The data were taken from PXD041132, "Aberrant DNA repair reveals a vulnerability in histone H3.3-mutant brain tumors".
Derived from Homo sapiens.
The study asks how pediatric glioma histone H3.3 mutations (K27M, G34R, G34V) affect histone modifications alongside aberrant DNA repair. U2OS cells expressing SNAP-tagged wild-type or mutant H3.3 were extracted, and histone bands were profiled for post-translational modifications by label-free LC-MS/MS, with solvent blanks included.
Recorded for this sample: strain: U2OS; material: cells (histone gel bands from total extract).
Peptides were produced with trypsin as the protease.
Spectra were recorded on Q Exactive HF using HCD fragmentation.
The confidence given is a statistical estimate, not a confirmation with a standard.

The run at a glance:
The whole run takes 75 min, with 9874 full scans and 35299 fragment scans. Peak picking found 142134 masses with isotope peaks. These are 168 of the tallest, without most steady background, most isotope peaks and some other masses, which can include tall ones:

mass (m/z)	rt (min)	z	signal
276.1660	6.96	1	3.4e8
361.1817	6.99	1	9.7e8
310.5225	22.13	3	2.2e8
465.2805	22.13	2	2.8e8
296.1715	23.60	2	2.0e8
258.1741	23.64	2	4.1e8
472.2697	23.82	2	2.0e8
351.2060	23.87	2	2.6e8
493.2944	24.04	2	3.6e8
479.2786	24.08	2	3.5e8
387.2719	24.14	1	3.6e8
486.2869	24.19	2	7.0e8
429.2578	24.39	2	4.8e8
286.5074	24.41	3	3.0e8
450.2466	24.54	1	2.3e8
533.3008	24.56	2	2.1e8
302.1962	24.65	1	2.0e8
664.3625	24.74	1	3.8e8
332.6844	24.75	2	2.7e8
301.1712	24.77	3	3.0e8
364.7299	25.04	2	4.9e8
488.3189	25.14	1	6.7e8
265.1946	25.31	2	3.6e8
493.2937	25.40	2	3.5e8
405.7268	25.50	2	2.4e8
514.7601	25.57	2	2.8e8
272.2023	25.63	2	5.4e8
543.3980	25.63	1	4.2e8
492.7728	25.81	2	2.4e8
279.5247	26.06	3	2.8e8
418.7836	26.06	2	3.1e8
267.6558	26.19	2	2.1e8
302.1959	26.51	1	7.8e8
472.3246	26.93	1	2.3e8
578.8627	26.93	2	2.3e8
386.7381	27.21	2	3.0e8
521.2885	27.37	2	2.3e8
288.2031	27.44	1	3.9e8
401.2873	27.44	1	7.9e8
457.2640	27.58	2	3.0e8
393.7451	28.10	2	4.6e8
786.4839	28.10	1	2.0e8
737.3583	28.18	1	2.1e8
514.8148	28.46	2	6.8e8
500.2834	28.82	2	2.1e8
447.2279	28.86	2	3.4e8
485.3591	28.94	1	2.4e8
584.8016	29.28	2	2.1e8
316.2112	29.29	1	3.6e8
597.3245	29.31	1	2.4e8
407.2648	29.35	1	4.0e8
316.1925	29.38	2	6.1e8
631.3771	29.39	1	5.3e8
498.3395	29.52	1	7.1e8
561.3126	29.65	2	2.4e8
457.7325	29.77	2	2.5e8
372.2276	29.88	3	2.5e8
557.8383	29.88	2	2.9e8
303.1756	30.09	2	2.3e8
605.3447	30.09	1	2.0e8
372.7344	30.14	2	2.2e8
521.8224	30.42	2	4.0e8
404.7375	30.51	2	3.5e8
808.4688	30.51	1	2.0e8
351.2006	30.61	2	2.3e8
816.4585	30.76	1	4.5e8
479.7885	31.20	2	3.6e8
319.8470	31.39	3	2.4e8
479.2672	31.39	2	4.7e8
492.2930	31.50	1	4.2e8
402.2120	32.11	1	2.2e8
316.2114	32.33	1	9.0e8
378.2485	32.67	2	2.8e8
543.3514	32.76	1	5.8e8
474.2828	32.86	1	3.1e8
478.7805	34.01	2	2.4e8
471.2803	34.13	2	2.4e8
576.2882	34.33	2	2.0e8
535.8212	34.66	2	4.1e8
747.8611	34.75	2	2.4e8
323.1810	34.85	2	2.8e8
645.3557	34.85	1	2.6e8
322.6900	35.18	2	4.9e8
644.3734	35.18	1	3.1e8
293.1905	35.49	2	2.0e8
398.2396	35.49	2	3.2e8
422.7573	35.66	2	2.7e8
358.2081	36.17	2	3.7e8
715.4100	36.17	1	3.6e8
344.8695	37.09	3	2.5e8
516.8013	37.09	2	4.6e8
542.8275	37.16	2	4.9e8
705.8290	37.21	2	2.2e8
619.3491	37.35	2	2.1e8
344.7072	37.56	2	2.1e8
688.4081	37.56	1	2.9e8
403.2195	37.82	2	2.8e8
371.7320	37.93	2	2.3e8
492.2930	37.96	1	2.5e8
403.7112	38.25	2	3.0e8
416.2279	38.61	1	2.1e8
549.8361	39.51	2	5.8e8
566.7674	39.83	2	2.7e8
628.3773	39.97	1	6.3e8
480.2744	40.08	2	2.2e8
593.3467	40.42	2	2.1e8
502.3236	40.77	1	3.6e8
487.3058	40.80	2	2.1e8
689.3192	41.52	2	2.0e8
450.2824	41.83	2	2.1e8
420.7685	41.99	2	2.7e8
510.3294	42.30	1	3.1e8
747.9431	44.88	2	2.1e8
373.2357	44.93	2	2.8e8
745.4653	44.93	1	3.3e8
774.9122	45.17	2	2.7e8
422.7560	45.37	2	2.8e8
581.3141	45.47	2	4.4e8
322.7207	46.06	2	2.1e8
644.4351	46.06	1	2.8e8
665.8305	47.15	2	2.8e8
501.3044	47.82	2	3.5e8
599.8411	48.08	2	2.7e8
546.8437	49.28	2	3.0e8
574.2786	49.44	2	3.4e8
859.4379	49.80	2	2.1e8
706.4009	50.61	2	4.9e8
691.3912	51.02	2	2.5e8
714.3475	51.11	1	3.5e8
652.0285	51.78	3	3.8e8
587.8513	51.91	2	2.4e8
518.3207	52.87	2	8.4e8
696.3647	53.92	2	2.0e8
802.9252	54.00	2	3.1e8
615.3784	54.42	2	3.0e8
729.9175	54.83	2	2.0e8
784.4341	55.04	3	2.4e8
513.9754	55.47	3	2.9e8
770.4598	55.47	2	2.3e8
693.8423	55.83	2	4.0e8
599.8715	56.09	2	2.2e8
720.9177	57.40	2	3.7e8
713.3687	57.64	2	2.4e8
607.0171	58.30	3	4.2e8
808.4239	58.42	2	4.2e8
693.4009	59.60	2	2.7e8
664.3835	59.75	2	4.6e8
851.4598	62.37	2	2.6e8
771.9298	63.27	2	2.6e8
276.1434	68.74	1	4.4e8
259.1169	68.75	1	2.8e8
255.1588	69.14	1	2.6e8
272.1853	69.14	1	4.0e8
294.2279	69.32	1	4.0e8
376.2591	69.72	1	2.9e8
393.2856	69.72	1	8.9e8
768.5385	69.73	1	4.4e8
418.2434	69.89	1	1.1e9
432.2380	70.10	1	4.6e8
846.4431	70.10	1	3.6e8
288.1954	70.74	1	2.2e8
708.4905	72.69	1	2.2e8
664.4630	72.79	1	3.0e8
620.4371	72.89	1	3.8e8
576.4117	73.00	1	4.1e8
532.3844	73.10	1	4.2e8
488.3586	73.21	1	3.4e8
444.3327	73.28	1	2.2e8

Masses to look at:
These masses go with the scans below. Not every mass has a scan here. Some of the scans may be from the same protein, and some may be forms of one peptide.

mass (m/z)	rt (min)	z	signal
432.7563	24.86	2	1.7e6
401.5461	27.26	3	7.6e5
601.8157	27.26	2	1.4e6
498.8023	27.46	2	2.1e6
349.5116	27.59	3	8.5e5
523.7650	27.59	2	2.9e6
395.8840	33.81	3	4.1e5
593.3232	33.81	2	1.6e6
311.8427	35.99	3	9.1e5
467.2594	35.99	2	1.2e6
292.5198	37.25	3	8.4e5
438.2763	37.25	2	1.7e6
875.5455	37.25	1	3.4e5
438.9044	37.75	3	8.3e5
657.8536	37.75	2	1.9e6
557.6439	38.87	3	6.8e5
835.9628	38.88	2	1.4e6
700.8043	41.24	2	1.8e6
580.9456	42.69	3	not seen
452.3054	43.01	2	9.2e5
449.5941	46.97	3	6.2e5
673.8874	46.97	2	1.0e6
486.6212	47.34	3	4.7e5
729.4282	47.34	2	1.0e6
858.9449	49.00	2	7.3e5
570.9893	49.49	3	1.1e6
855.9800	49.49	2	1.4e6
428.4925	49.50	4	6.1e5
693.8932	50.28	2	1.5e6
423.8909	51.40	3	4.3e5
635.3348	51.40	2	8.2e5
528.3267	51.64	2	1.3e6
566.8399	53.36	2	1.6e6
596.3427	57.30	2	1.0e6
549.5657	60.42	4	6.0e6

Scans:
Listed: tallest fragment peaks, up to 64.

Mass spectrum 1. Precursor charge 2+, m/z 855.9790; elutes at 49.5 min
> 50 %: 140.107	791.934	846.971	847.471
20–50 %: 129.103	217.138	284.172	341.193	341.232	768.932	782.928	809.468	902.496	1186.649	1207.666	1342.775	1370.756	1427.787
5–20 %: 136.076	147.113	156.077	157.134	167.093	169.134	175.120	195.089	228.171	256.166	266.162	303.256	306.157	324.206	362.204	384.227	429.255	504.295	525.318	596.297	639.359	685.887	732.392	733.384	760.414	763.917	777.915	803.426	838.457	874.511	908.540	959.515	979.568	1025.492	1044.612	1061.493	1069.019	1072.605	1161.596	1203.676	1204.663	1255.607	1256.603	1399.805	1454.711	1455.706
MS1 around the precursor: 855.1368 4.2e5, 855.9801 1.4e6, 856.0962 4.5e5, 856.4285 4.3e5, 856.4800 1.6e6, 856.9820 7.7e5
Top candidate: ALRYPMAVGLNK[+56.0262]GHK
Match confidence: very likely
Marked peaks: 129.103 = y1-H2O | 136.076 = Imm-Y | 147.113 = y1 | 157.134 = a2 | 167.093 = internal GH-CO | 195.089 = internal GH | 266.162 = y2-H2O | 284.172 = y2 | 324.206 = b3-NH3 | 341.193 = y3 | 341.232 = b3 | 384.227 = internal VGLN | 504.295 = b4 | 525.318 = y4 | 639.359 = y5 | 685.887 = b12 2+ | 732.392 = b6 | 763.917 = y13 2+ | 782.928 = b14 2+ | 803.426 = b7 | 809.468 = y7 | 846.971 = precursor-H2O 2+ | 847.471 = precursor-NH3 2+ | 902.496 = b8 | 908.540 = y8 | 959.515 = b9 | 979.568 = y9 | 1044.612 = a10 | 1072.605 = b10 | 1186.649 = b11 | 1207.666 = y11 | 1342.775 = a12 | 1370.756 = b12 | 1427.787 = b13

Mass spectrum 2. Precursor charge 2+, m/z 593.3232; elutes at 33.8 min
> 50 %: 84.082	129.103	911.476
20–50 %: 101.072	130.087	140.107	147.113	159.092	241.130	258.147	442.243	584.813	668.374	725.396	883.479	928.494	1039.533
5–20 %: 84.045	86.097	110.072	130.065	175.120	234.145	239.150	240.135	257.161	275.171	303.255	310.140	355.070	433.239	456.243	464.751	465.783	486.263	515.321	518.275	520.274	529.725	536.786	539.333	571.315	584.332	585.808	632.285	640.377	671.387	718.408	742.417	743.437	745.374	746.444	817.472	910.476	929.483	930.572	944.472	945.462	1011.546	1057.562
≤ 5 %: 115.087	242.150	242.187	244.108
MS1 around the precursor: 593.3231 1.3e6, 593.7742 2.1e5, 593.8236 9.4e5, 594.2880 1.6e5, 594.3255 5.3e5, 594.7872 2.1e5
Top candidate: TRPK[+56.0262]EGWQK
Match confidence: very likely
Marked peaks: 84.045 = Imm-E-H2O | 84.082 = Imm-K-NH3 | 101.072 = Imm-Q | 129.103 = y1-H2O | 130.087 = y1-NH3 | 147.113 = y1 | 159.092 = Imm-W | 241.130 = b2-NH3 | 244.108 = internal GW | 257.161 = y2-H2O | 258.147 = y2-NH3 | 275.171 = y2 | 456.243 = b7 2+ | 464.751 = y7 2+ | 518.275 = y4 | 520.274 = b8 2+ | 539.333 = b4 | 584.813 = precursor-NH3 2+ | 640.377 = a5 | 668.374 = b5 | 725.396 = b6 | 883.479 = a7 | 910.476 = y7-H2O | 911.476 = b7 | 928.494 = y7 | 1011.546 = a8 | 1039.533 = b8

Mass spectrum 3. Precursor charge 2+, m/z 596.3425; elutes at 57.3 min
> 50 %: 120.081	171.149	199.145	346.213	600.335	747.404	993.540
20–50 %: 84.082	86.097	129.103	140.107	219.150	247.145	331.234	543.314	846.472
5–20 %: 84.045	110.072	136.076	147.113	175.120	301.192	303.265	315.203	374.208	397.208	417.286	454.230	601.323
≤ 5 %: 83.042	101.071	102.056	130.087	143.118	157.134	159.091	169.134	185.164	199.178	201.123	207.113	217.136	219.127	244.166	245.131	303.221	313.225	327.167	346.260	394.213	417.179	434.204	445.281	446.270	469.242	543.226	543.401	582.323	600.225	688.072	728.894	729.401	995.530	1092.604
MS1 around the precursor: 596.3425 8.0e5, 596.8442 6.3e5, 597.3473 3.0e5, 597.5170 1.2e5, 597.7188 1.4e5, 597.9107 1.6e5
Top candidate: VVFVFGPDK[+56.0262]K
Match confidence: very likely
Marked peaks: 84.082 = Imm-K-NH3 | 120.081 = Imm-F | 129.103 = y1-H2O | 130.087 = y1-NH3 | 147.113 = y1 | 171.149 = a2 | 199.145 = b2 | 219.150 = internal VF-CO | 247.145 = internal VF | 313.225 = y2-H2O | 331.234 = y2 | 346.213 = b3 | 374.208 = y6 2+ | 394.213 = internal FVF | 397.208 = internal PDK[+56.0262] | 417.179 = internal FGPD | 417.286 = a4 | 445.281 = b4 | 454.230 = internal GPDK[+56.0262] | 543.314 = y4 | 582.323 = y5-H2O | 600.335 = y5 | 729.401 = y6-H2O | 747.404 = y6 | 846.472 = y7 | 993.540 = y8 | 1092.604 = y9

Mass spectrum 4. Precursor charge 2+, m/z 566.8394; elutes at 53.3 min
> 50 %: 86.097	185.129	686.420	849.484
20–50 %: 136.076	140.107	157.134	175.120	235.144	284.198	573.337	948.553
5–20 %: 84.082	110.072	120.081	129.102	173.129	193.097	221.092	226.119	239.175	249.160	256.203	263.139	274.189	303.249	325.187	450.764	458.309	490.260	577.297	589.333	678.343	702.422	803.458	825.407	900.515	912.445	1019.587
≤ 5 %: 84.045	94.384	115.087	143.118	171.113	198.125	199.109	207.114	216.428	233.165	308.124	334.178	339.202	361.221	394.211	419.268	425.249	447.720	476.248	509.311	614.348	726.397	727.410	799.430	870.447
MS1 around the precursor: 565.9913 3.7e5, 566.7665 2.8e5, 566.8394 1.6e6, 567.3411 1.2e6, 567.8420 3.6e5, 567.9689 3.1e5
Top candidate: LAVYIDK[+56.0262]VR
Match confidence: very likely
Marked peaks: 86.097 = Imm-L/I | 136.076 = Imm-Y | 143.118 = internal AV-CO | 157.134 = a2 | 171.113 = internal AV | 175.120 = y1 | 185.129 = b2 | 235.144 = internal VY-CO | 256.203 = a3 | 263.139 = internal VY | 274.189 = y2 | 284.198 = b3 | 334.178 = internal AVY | 425.249 = y6 2+ | 458.309 = y3 | 573.337 = y4 | 686.420 = y5 | 849.484 = y6 | 948.553 = y7 | 1019.587 = y8

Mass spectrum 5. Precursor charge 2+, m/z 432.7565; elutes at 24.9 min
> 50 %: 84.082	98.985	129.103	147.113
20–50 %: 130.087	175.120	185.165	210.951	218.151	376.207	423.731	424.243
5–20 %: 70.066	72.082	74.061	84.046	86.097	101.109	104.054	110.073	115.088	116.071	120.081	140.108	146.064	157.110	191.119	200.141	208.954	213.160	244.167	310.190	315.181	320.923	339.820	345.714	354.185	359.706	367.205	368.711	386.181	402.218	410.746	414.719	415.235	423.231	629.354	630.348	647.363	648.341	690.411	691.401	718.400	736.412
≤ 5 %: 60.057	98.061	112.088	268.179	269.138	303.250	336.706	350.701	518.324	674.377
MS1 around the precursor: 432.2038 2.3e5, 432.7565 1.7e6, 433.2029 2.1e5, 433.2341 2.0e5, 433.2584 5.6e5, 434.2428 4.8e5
Top candidate: KRNFTAK
Match confidence: very likely
Marked peaks: 74.061 = Imm-T | 84.082 = Imm-K-NH3 | 101.109 = a1 | 112.088 = Imm-R-NH3 | 120.081 = Imm-F | 129.103 = y1-H2O | 130.087 = y1-NH3 | 147.113 = y1 | 200.141 = y2-H2O | 218.151 = y2 | 268.179 = b2-NH3 | 315.181 = b5-H2O 2+ | 350.701 = b6-H2O 2+ | 359.706 = b6 2+ | 368.711 = y6 2+ | 424.243 = precursor-NH3 2+ | 629.354 = b5-H2O | 647.363 = b5 | 690.411 = a6 | 718.400 = b6 | 736.412 = y6

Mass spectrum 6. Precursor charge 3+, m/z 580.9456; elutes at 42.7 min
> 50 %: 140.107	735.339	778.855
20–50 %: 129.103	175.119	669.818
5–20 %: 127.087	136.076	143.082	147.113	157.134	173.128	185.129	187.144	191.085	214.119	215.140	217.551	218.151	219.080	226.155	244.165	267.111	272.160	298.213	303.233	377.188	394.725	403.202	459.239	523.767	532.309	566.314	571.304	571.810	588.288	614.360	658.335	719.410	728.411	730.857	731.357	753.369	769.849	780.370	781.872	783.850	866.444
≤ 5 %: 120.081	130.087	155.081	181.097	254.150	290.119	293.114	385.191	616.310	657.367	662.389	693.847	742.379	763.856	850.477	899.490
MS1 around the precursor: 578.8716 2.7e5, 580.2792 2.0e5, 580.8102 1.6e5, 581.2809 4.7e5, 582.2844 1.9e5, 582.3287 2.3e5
Top candidate: K[+56.0262]SMYEEEINETRR
Match confidence: likely
Other possibilities: [+56.0262]-KSMYEEEINETRR (long shot)
Same sequence; the site is what is uncertain.
Marked peaks (best match): 136.076 = Imm-Y | 157.134 = a1 | 175.119 = y1 | 191.085 = internal SM-CO | 219.080 = internal SM | 244.165 = a2 | 254.150 = b2-H2O | 272.160 = b2 | 293.114 = internal YE | 385.191 = b3-H2O | 394.725 = y6 2+ | 403.202 = b3 | 459.239 = y7 2+ | 523.767 = y8 2+ | 588.288 = y9 2+ | 658.335 = y5-NH3 | 669.818 = y10 2+ | 735.339 = y11 2+ | 769.849 = y12-H2O 2+ | 778.855 = y12 2+ | 783.850 = b12 2+

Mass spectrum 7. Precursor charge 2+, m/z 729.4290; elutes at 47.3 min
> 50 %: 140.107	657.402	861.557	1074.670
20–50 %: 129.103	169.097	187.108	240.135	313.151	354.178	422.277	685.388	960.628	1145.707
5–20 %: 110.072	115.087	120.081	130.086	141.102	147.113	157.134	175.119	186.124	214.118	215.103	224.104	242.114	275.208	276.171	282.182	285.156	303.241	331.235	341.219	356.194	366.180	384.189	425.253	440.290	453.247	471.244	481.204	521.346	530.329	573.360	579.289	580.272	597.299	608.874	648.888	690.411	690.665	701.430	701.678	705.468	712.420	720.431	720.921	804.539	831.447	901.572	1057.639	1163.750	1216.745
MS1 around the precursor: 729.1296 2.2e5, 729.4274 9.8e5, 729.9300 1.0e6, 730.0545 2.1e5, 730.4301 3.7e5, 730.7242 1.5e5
Top candidate: GSPAANVGVK[+56.0262]VFKK
Match confidence: very likely
Marked peaks: 120.081 = Imm-F | 129.103 = y1-H2O | 130.086 = y1-NH3 | 141.102 = internal PA-CO | 147.113 = y1 | 169.097 = internal PA | 214.118 = a3 | 224.104 = b3-H2O | 240.135 = internal PAA | 242.114 = b3 | 275.208 = y2 | 276.171 = internal FK | 285.156 = a4 | 313.151 = b4 | 341.219 = internal GVK[+56.0262] | 354.178 = internal PAAN | 356.194 = a5 | 366.180 = b5-H2O | 384.189 = b5 | 422.277 = y3 | 440.290 = internal VGVK[+56.0262] | 453.247 = internal PAANV | 481.204 = b6-NH3 | 521.346 = y4 | 573.360 = y10 2+ | 579.289 = b7-H2O | 580.272 = b7-NH3 | 597.299 = b7 | 608.874 = y11 2+ | 648.888 = y12-NH3 2+ | 657.402 = y12 2+ | 705.468 = y5 | 720.431 = precursor-H2O 2+ | 720.921 = precursor-NH3 2+ | 804.539 = y6 | 861.557 = y7 | 960.628 = y8 | 1057.639 = y9-NH3 | 1074.670 = y9 | 1145.707 = y10 | 1216.745 = y11

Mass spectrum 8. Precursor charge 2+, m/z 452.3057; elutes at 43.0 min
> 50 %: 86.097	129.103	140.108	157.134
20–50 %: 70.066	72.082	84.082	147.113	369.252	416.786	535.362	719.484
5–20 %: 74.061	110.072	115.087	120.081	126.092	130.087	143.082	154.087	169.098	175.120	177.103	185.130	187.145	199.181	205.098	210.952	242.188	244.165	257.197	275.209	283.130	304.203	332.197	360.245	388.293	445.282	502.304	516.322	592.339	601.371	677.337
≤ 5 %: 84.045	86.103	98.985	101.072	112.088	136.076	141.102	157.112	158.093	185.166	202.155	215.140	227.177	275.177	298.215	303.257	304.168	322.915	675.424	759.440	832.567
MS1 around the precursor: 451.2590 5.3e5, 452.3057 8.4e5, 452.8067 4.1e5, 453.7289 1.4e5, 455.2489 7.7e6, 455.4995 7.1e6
Top candidate: ALK[+56.0262]FIKK
Match confidence: very likely
Marked peaks: 84.082 = Imm-K-NH3 | 86.097 = Imm-L/I | 120.081 = Imm-F | 129.103 = y1-H2O | 130.087 = y1-NH3 | 147.113 = y1 | 157.134 = a2 | 185.130 = b2 | 242.188 = internal IK | 257.197 = y2-H2O | 275.209 = y2 | 298.215 = internal LK[+56.0262] | 304.203 = internal K[+56.0262]F-CO | 332.197 = internal K[+56.0262]F | 360.245 = y5 2+ | 369.252 = b3 | 388.293 = y3 | 416.786 = y6 2+ | 445.282 = internal LK[+56.0262]F | 516.322 = b4 | 535.362 = y4 | 719.484 = y5 | 832.567 = y6

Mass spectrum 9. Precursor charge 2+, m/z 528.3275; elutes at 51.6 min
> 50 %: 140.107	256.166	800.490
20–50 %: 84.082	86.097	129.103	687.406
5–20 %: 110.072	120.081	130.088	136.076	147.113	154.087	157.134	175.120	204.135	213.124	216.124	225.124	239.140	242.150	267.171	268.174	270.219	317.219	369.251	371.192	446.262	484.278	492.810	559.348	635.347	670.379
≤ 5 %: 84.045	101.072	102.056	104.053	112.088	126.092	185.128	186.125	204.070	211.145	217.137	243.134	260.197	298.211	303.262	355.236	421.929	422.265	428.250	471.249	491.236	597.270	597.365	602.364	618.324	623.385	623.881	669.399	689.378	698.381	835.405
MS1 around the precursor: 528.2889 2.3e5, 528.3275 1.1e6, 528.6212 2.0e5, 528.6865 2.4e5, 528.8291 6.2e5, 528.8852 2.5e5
Top candidate: AK[+56.0262]LQIELGK
Match confidence: very likely
Marked peaks: 84.045 = Imm-E-H2O | 84.082 = Imm-K-NH3 | 86.097 = Imm-L/I | 101.072 = Imm-Q | 102.056 = Imm-E | 129.103 = y1-H2O | 130.088 = y1-NH3 | 147.113 = y1 | 186.125 = y2-H2O | 204.135 = y2 | 225.124 = internal IE-H2O | 239.140 = b2-NH3 | 242.150 = internal LQ | 243.134 = internal IE | 256.166 = b2 | 270.219 = internal K[+56.0262]L-CO | 298.211 = internal K[+56.0262]L | 317.219 = y3 | 355.236 = internal LQI | 369.251 = b3 | 371.192 = internal QIE | 428.250 = y4-H2O | 446.262 = y4 | 484.278 = internal LQIE | 492.810 = y8 2+ | 559.348 = y5 | 669.399 = y6-H2O | 670.379 = y6-NH3 | 687.406 = y6 | 800.490 = y7

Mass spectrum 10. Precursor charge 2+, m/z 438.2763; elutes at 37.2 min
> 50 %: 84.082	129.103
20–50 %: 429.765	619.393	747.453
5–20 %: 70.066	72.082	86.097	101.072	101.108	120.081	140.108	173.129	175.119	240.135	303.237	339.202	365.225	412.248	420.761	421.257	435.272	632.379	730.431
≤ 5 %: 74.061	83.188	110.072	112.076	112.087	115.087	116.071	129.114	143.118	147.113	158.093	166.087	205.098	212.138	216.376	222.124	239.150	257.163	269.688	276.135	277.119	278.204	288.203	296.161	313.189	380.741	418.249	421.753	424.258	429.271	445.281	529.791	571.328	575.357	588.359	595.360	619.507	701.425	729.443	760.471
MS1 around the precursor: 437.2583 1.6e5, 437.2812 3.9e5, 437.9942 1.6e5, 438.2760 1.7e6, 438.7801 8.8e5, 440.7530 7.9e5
Top candidate: KGAK[+56.0262]FLR
Match confidence: very likely
Marked peaks: 84.082 = Imm-K-NH3 | 86.097 = Imm-L/I | 101.108 = a1 | 112.087 = Imm-R-NH3 | 120.081 = Imm-F | 129.114 = Imm-R | 158.093 = y1-NH3 | 175.119 = y1 | 212.138 = b4-H2O 2+ | 239.150 = b3-H2O | 240.135 = b3-NH3 | 257.163 = b3 | 288.203 = y2 | 313.189 = internal GAK[+56.0262] | 418.249 = y3-NH3 | 424.258 = b4-NH3 | 429.271 = precursor-H2O 2+ | 429.765 = precursor-NH3 2+ | 435.272 = y3 | 445.281 = internal K[+56.0262]FL | 571.328 = b5-NH3 | 619.393 = y4 | 730.431 = y6-NH3 | 747.453 = y6

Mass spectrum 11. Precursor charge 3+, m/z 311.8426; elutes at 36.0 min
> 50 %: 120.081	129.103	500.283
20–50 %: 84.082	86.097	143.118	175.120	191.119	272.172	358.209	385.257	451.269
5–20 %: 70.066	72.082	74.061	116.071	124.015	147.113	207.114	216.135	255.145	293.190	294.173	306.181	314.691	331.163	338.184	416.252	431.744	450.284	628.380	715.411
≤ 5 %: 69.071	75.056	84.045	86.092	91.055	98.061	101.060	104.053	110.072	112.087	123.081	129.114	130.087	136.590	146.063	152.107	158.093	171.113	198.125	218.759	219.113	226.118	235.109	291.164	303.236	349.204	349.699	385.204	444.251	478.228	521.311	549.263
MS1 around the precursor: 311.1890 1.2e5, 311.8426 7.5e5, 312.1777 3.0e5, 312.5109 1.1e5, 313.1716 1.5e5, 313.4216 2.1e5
Top candidate: AFSKDLPR
Match confidence: near certain
Marked peaks: 70.066 = Imm-P | 84.082 = Imm-K-NH3 | 86.097 = Imm-L/I | 112.087 = Imm-R-NH3 | 120.081 = Imm-F | 129.114 = Imm-R | 136.590 = y2 2+ | 158.093 = y1-NH3 | 175.120 = y1 | 191.119 = a2 | 198.125 = internal SK-H2O | 207.114 = internal FS-CO | 216.135 = internal SK | 219.113 = b2 | 235.109 = internal FS | 255.145 = y2-NH3 | 272.172 = y2 | 306.181 = y5-NH3 2+ | 314.691 = y5 2+ | 331.163 = internal SKD | 349.204 = y6-H2O 2+ | 349.699 = y6-NH3 2+ | 358.209 = y6 2+ | 385.257 = y3 | 431.744 = y7 2+ | 478.228 = internal FSKD | 500.283 = y4 | 549.263 = b5 | 628.380 = y5 | 715.411 = y6

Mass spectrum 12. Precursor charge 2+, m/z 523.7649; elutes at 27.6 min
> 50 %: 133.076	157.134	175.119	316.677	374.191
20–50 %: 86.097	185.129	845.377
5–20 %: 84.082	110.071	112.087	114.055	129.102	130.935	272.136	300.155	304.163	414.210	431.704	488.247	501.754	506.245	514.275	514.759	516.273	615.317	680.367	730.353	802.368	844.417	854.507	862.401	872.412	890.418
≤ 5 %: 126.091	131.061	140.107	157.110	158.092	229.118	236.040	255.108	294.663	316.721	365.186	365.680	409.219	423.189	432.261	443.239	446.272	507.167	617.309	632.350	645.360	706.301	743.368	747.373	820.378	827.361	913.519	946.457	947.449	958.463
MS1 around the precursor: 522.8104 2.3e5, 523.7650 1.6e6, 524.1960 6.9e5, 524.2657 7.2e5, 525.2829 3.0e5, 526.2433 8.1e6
Top candidate: ALDDTARER
Match confidence: near certain
Marked peaks: 86.097 = Imm-L/I | 112.087 = Imm-R-NH3 | 157.110 = y1-H2O | 157.134 = a2 | 158.092 = y1-NH3 | 175.119 = y1 | 185.129 = b2 | 229.118 = internal LD | 300.155 = b3 | 304.163 = y2 | 316.677 = y5 2+ | 365.186 = y6-H2O 2+ | 365.680 = y6-NH3 2+ | 374.191 = y6 2+ | 423.189 = y7-NH3 2+ | 431.704 = y7 2+ | 443.239 = y3-NH3 | 488.247 = y8 2+ | 514.275 = y4-NH3 | 514.759 = precursor-H2O 2+ | 615.317 = y5-NH3 | 632.350 = y5 | 730.353 = y6-NH3 | 743.368 = b7 | 747.373 = y6 | 844.417 = a8 | 845.377 = y7-NH3 | 862.401 = y7 | 872.412 = b8 | 958.463 = y8-NH3

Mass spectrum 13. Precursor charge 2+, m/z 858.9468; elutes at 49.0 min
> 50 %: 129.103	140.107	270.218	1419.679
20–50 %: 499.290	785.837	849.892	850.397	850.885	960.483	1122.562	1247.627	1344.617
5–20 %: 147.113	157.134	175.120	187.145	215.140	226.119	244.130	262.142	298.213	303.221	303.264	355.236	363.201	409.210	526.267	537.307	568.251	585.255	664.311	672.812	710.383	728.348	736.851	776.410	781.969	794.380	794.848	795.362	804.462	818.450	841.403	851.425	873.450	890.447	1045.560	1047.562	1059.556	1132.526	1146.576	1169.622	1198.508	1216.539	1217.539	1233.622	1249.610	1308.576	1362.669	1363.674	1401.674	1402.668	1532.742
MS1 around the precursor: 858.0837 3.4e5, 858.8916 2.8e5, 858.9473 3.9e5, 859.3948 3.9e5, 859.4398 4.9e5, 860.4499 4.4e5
Top candidate: K[+56.0262]IGDTSVSYK[+56.0262]YTSR
Match confidence: very likely
Marked peaks: 157.134 = a1 | 175.120 = y1 | 270.218 = a2 | 298.213 = b2 | 355.236 = b3 | 363.201 = y3 | 526.267 = y4 | 710.383 = y5 | 873.450 = y6 | 960.483 = y7 | 1059.556 = y8 | 1146.576 = y9 | 1247.627 = y10 | 1362.669 = y11 | 1363.674 = y11 iso1 | 1401.674 = y12-H2O | 1402.668 = y12-NH3 | 1419.679 = y12 | 1532.742 = y13

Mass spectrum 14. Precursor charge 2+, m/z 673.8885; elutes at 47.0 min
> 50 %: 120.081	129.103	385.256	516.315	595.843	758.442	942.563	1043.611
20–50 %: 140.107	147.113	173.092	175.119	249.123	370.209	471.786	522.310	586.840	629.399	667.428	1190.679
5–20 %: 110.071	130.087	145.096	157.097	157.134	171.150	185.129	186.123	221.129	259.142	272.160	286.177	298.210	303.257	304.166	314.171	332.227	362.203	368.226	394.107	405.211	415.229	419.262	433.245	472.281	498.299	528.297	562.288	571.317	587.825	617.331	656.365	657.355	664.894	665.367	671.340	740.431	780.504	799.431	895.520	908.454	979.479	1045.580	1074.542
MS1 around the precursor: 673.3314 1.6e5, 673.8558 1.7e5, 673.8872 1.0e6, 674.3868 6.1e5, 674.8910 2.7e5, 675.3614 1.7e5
Top candidate: GVFTK[+56.0262]ELPSGKK
Match confidence: very likely
Marked peaks: 120.081 = Imm-F | 129.103 = a2 | 130.087 = y1-NH3 | 147.113 = y1 | 157.097 = b2 | 186.123 = internal GK | 221.129 = internal FT-CO | 249.123 = internal FT | 286.177 = internal TK[+56.0262] | 304.166 = b3 | 314.171 = internal K[+56.0262]E | 332.227 = y3 | 370.209 = internal PSGK | 405.211 = b4 | 419.262 = y4 | 433.245 = internal FTK[+56.0262] | 471.786 = y8 2+ | 498.299 = y5-H2O | 516.315 = y5 | 522.310 = y9 2+ | 562.288 = internal FTK[+56.0262]E | 586.840 = y10-H2O 2+ | 595.843 = y10 2+ | 629.399 = y6 | 740.431 = y7-H2O | 758.442 = y7 | 942.563 = y8 | 1043.611 = y9 | 1190.679 = y10

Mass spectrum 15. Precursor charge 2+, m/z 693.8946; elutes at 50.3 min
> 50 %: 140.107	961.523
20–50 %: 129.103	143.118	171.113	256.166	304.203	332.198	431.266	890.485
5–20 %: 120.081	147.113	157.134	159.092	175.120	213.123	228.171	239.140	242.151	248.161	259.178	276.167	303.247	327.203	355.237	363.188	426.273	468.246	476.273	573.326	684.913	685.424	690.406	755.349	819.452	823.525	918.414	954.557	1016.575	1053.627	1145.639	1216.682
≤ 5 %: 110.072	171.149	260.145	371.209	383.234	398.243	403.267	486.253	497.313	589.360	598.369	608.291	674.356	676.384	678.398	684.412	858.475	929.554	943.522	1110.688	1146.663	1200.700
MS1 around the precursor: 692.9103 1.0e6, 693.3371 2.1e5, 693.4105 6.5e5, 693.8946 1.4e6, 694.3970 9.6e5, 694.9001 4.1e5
Top candidate: AVAK[+56.0262]AAETIIDTK
Match confidence: very likely
Marked peaks: 129.103 = y1-H2O | 143.118 = a2 | 147.113 = y1 | 171.113 = b2 | 242.151 = b3 | 248.161 = y2 | 276.167 = b6-NH3 2+ | 327.203 = internal AK[+56.0262]A | 355.237 = internal VAK[+56.0262] | 363.188 = y3 | 398.243 = internal AK[+56.0262]AA | 426.273 = b4 | 476.273 = y4 | 497.313 = b5 | 573.326 = y10 2+ | 589.360 = y5 | 690.406 = y6 | 819.452 = y7 | 890.485 = y8 | 961.523 = y9 | 1145.639 = y10 | 1216.682 = y11

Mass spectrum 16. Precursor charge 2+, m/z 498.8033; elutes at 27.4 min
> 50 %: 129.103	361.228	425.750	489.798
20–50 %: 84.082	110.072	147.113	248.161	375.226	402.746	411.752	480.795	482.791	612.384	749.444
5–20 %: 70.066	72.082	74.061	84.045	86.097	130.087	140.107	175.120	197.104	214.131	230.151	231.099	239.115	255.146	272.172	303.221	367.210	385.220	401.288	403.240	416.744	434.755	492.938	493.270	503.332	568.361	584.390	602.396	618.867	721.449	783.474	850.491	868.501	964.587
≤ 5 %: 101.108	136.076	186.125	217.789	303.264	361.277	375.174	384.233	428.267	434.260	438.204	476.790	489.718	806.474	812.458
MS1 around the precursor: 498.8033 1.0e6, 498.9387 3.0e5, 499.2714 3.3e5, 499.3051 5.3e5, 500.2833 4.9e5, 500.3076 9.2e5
Top candidate: GRLTK[+56.0262]HTK
Match confidence: very likely
Marked peaks: 74.061 = Imm-T | 84.082 = Imm-K-NH3 | 86.097 = Imm-L/I | 101.108 = Imm-K | 110.072 = Imm-H | 129.103 = y1-H2O | 130.087 = y1-NH3 | 147.113 = y1 | 197.104 = b2-NH3 | 214.131 = b2 | 230.151 = y2-H2O | 239.115 = internal HT | 248.161 = y2 | 367.210 = y3-H2O | 375.226 = b6 2+ | 385.220 = y3 | 416.744 = b7-H2O 2+ | 425.750 = b7 2+ | 428.267 = b4 | 489.798 = precursor-H2O 2+ | 584.390 = a5 | 612.384 = b5 | 721.449 = a6 | 749.444 = b6 | 783.474 = y6 | 850.491 = b7

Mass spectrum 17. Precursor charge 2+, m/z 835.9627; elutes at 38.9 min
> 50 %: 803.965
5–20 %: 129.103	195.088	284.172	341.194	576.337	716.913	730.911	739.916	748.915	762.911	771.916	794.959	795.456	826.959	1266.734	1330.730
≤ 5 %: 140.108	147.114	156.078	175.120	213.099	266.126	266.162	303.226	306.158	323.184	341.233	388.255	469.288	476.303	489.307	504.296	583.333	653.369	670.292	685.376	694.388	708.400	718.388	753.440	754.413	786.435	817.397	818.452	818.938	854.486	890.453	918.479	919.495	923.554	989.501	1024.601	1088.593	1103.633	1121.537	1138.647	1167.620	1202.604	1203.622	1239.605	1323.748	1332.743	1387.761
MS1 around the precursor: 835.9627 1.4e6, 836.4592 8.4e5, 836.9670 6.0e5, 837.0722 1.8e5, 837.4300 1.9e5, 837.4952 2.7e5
Relative to scan 1, the neutral mass is about 40.03 Da lighter. Shared peaks include that scan's b3, b4, y1, y2 and y3. Moved by the same mass, divided by the ion's charge: scan 1's b12 to 1330.730, b13 to 1387.761, b14 2+ to 762.911, y11 to 1167.620.
Top candidate: ALRYPM[+15.9949]AVGLNKGHK
Match confidence: near certain
Marked peaks: 129.103 = y1-H2O | 147.114 = y1 | 266.162 = y2-H2O | 284.172 = y2 | 323.184 = y3-H2O | 341.194 = y3 | 341.233 = b3 | 469.288 = y4 | 476.303 = a4 | 504.296 = b4 | 583.333 = y5 | 685.376 = b13-H2O 2+ | 694.388 = b13 2+ | 753.440 = y7 | 762.911 = b14 2+ | 803.965 = precursor-CH4SO 2+ | 826.959 = precursor-H2O 2+ | 854.486 = b8-CH4SO | 918.479 = b8 | 923.554 = y9 | 1024.601 = b10-CH4SO | 1088.593 = b10 | 1103.633 = y11-CH4SO | 1138.647 = b11-CH4SO | 1167.620 = y11 | 1266.734 = b12-CH4SO | 1330.730 = b12 | 1387.761 = b13

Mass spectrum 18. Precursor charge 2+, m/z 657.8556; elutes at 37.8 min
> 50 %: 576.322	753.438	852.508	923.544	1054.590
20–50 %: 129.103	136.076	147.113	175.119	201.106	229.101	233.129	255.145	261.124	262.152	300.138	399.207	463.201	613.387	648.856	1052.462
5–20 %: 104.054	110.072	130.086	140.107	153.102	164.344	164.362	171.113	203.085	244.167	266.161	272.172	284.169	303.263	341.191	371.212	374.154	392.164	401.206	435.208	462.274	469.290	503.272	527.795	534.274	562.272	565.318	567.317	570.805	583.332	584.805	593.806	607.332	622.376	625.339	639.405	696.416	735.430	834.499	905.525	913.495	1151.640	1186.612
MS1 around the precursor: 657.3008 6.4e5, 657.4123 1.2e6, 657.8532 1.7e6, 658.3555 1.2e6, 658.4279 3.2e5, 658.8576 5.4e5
Compared with scan 17, this peptide measures about 356.21 Da lighter. Recurring here: that scan's y1, y2, y3, y4, y5, y7 and y9. Shifted by that mass, divided by the ion's charge: scan 17's b8 to 562.272 (b5 here), b14 2+ to 584.805 (b11 2+ here).
Top candidate: YPMAVGLNKGHK
Match confidence: near certain
Marked peaks: 104.054 = Imm-M | 110.072 = Imm-H | 129.103 = y1-H2O | 130.086 = y1-NH3 | 136.076 = Imm-Y | 147.113 = y1 | 171.113 = internal AV | 201.106 = internal PM-CO | 203.085 = internal MA | 229.101 = internal PM | 233.129 = a2 | 261.124 = b2 | 266.161 = y2-H2O | 284.169 = y2 | 300.138 = internal PMA | 341.191 = y3 | 374.154 = b3-H2O | 392.164 = b3 | 399.207 = internal PMAV | 435.208 = a4 | 462.274 = y9 2+ | 463.201 = b4 | 469.290 = y4 | 527.795 = y10 2+ | 534.274 = a5 | 562.272 = b5 | 576.322 = y11 2+ | 583.332 = y5 | 584.805 = b11 2+ | 696.416 = y6 | 753.438 = y7 | 852.508 = y8 | 923.544 = y9 | 1054.590 = y10 | 1151.640 = y11

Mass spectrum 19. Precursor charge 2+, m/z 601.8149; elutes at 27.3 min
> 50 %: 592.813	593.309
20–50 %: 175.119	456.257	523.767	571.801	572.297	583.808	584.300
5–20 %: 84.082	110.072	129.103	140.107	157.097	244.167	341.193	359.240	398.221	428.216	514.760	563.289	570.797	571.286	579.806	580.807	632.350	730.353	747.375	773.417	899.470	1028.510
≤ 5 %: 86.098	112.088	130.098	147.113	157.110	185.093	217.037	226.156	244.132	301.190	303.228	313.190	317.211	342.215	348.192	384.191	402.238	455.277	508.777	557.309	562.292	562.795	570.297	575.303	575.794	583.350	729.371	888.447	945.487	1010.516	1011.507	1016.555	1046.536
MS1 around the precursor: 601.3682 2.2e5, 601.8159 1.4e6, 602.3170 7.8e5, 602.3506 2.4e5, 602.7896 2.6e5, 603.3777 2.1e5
Against scan 12, the neutral mass is about 156.10 Da heavier. Recurring here: that scan's y1, y5 and y6. Moved by the same mass: that scan's b3 to 456.257 (b4 here), b7 to 899.470 (b8 here), b8 to 1028.510 (b9 here).
Top candidate: RALDDTARER
Match confidence: near certain
Marked peaks: 86.098 = Imm-L/I | 112.088 = Imm-R-NH3 | 157.110 = y1-H2O | 175.119 = y1 | 456.257 = b4 | 514.760 = b9 2+ | 523.767 = y9 2+ | 571.286 = b5 | 592.813 = precursor-H2O 2+ | 593.309 = precursor-NH3 2+ | 632.350 = y5 | 729.371 = y6-H2O | 730.353 = y6-NH3 | 747.375 = y6 | 899.470 = b8 | 1028.510 = b9

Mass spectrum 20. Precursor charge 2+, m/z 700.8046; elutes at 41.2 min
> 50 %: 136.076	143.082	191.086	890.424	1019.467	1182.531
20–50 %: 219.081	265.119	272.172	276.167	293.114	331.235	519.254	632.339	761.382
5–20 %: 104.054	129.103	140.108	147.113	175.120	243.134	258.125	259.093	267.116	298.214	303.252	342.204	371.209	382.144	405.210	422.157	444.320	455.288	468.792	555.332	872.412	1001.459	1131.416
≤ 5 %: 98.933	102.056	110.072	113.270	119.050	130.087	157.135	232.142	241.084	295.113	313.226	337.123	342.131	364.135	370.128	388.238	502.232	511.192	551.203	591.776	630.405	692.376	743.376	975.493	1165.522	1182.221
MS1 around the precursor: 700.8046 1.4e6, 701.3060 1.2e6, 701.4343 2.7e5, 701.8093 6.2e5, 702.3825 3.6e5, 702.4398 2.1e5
Top candidate: SMYEEEINETR
Match confidence: near certain
Marked peaks: 102.056 = Imm-E | 104.054 = Imm-M | 136.076 = Imm-Y | 175.120 = y1 | 191.086 = a2 | 219.081 = b2 | 241.084 = internal EE-H2O | 243.134 = internal EI | 259.093 = internal EE | 265.119 = internal YE-CO | 267.116 = internal MY-CO | 276.167 = y2 | 293.114 = internal YE | 295.113 = internal MY | 364.135 = b3-H2O | 382.144 = b3 | 405.210 = y3 | 422.157 = internal YEE | 502.232 = y4-NH3 | 511.192 = b4 | 519.254 = y4 | 551.203 = internal YEEE | 632.339 = y5 | 743.376 = y6-H2O | 761.382 = y6 | 872.412 = y7-H2O | 890.424 = y7 | 1001.459 = y8-H2O | 1019.467 = y8 | 1182.531 = y9

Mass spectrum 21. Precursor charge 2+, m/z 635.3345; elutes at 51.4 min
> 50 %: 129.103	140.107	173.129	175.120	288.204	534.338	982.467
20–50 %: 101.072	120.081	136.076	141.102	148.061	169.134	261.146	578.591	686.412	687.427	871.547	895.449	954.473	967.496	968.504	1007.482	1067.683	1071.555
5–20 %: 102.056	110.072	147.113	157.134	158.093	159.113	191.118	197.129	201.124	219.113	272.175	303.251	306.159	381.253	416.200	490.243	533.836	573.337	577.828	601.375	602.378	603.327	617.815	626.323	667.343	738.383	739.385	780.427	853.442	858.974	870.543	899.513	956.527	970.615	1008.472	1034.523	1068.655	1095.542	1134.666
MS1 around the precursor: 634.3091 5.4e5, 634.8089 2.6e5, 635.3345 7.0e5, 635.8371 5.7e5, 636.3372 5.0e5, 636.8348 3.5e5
Top candidate: AFRDLYSELR
Match confidence: near certain
Marked peaks: 102.056 = Imm-E | 120.081 = Imm-F | 136.076 = Imm-Y | 158.093 = y1-NH3 | 175.120 = y1 | 191.118 = a2 | 219.113 = b2 | 288.204 = y2 | 490.243 = b4 | 603.327 = b5 | 667.343 = y5 | 780.427 = y6 | 895.449 = y7 | 954.473 = a8 | 982.467 = b8 | 1034.523 = y8-NH3 | 1095.542 = b9

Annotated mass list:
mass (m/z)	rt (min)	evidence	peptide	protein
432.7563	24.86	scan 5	KRNFTAK	LANCL1
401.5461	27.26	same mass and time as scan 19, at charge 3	RALDDTARER	LMNB1
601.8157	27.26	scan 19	RALDDTARER	LMNB1
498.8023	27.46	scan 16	GRLTK[+56.0262]HTK	RPL36
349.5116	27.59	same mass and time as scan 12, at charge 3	ALDDTARER	LMNB1
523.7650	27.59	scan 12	ALDDTARER	LMNB1
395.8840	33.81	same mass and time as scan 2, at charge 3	TRPK[+56.0262]EGWQK	DAZAP1
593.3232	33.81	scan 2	TRPK[+56.0262]EGWQK	DAZAP1
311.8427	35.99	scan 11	AFSKDLPR	PMPCB
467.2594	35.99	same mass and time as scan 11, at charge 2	AFSKDLPR	PMPCB
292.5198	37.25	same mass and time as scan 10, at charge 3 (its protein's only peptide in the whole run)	KGAK[+56.0262]FLR	NDNF (rests on one peptide)
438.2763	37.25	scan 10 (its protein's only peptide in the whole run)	KGAK[+56.0262]FLR	NDNF (rests on one peptide)
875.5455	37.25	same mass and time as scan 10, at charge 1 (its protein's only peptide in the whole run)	KGAK[+56.0262]FLR	NDNF (rests on one peptide)
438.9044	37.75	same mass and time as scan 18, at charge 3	YPMAVGLNKGHK	RPL36
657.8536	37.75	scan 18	YPMAVGLNKGHK	RPL36
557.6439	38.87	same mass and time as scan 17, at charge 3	ALRYPM[+15.9949]AVGLNKGHK	RPL36
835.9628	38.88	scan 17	ALRYPM[+15.9949]AVGLNKGHK	RPL36
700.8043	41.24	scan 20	SMYEEEINETR	LMNB1
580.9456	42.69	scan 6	K[+56.0262]SMYEEEINETRR (site uncertain)	LMNB1
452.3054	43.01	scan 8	ALK[+56.0262]FIKK	RPL36
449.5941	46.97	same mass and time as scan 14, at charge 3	GVFTK[+56.0262]ELPSGKK	PRDX6
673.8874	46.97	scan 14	GVFTK[+56.0262]ELPSGKK	PRDX6
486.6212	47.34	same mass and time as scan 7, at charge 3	GSPAANVGVK[+56.0262]VFKK	TTR of Bos taurus, a contaminant
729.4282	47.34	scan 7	GSPAANVGVK[+56.0262]VFKK	TTR of Bos taurus, a contaminant
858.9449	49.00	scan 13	K[+56.0262]IGDTSVSYK[+56.0262]YTSR	LMNB1
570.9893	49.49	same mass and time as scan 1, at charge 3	ALRYPMAVGLNK[+56.0262]GHK	RPL36
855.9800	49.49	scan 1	ALRYPMAVGLNK[+56.0262]GHK	RPL36
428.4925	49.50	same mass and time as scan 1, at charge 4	ALRYPMAVGLNK[+56.0262]GHK	RPL36
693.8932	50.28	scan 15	AVAK[+56.0262]AAETIIDTK	POLR1E
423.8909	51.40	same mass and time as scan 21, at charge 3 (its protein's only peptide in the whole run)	AFRDLYSELR	GPC1 (rests on one peptide)
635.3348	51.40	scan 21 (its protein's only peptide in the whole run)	AFRDLYSELR	GPC1 (rests on one peptide)
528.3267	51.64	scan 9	AK[+56.0262]LQIELGK	LMNB1
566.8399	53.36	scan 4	LAVYIDK[+56.0262]VR	LMNB1
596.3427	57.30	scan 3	VVFVFGPDK[+56.0262]K	PRDX6
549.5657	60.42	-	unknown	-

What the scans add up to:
- Scans 1, 8, 16, 17 and 18: 4 peptides of Large ribosomal subunit protein eL36 (RPL36, Q9Y3U8). These scans cover residues 2-16, 31-38 and 69-75 of its 105 residues.
- Scans 3 and 14: 2 peptides of Peroxiredoxin-6 (PRDX6, P30041). These scans cover residues 133-142 and 205-216 of its 224 residues.
- Scans 4, 6, 9, 12, 13, 19 and 20: 7 peptides of Lamin-B1 (LMNB1, P20700). These scans cover residues 43-51, 91-109, 209-221 and 474-487 of its 586 residues.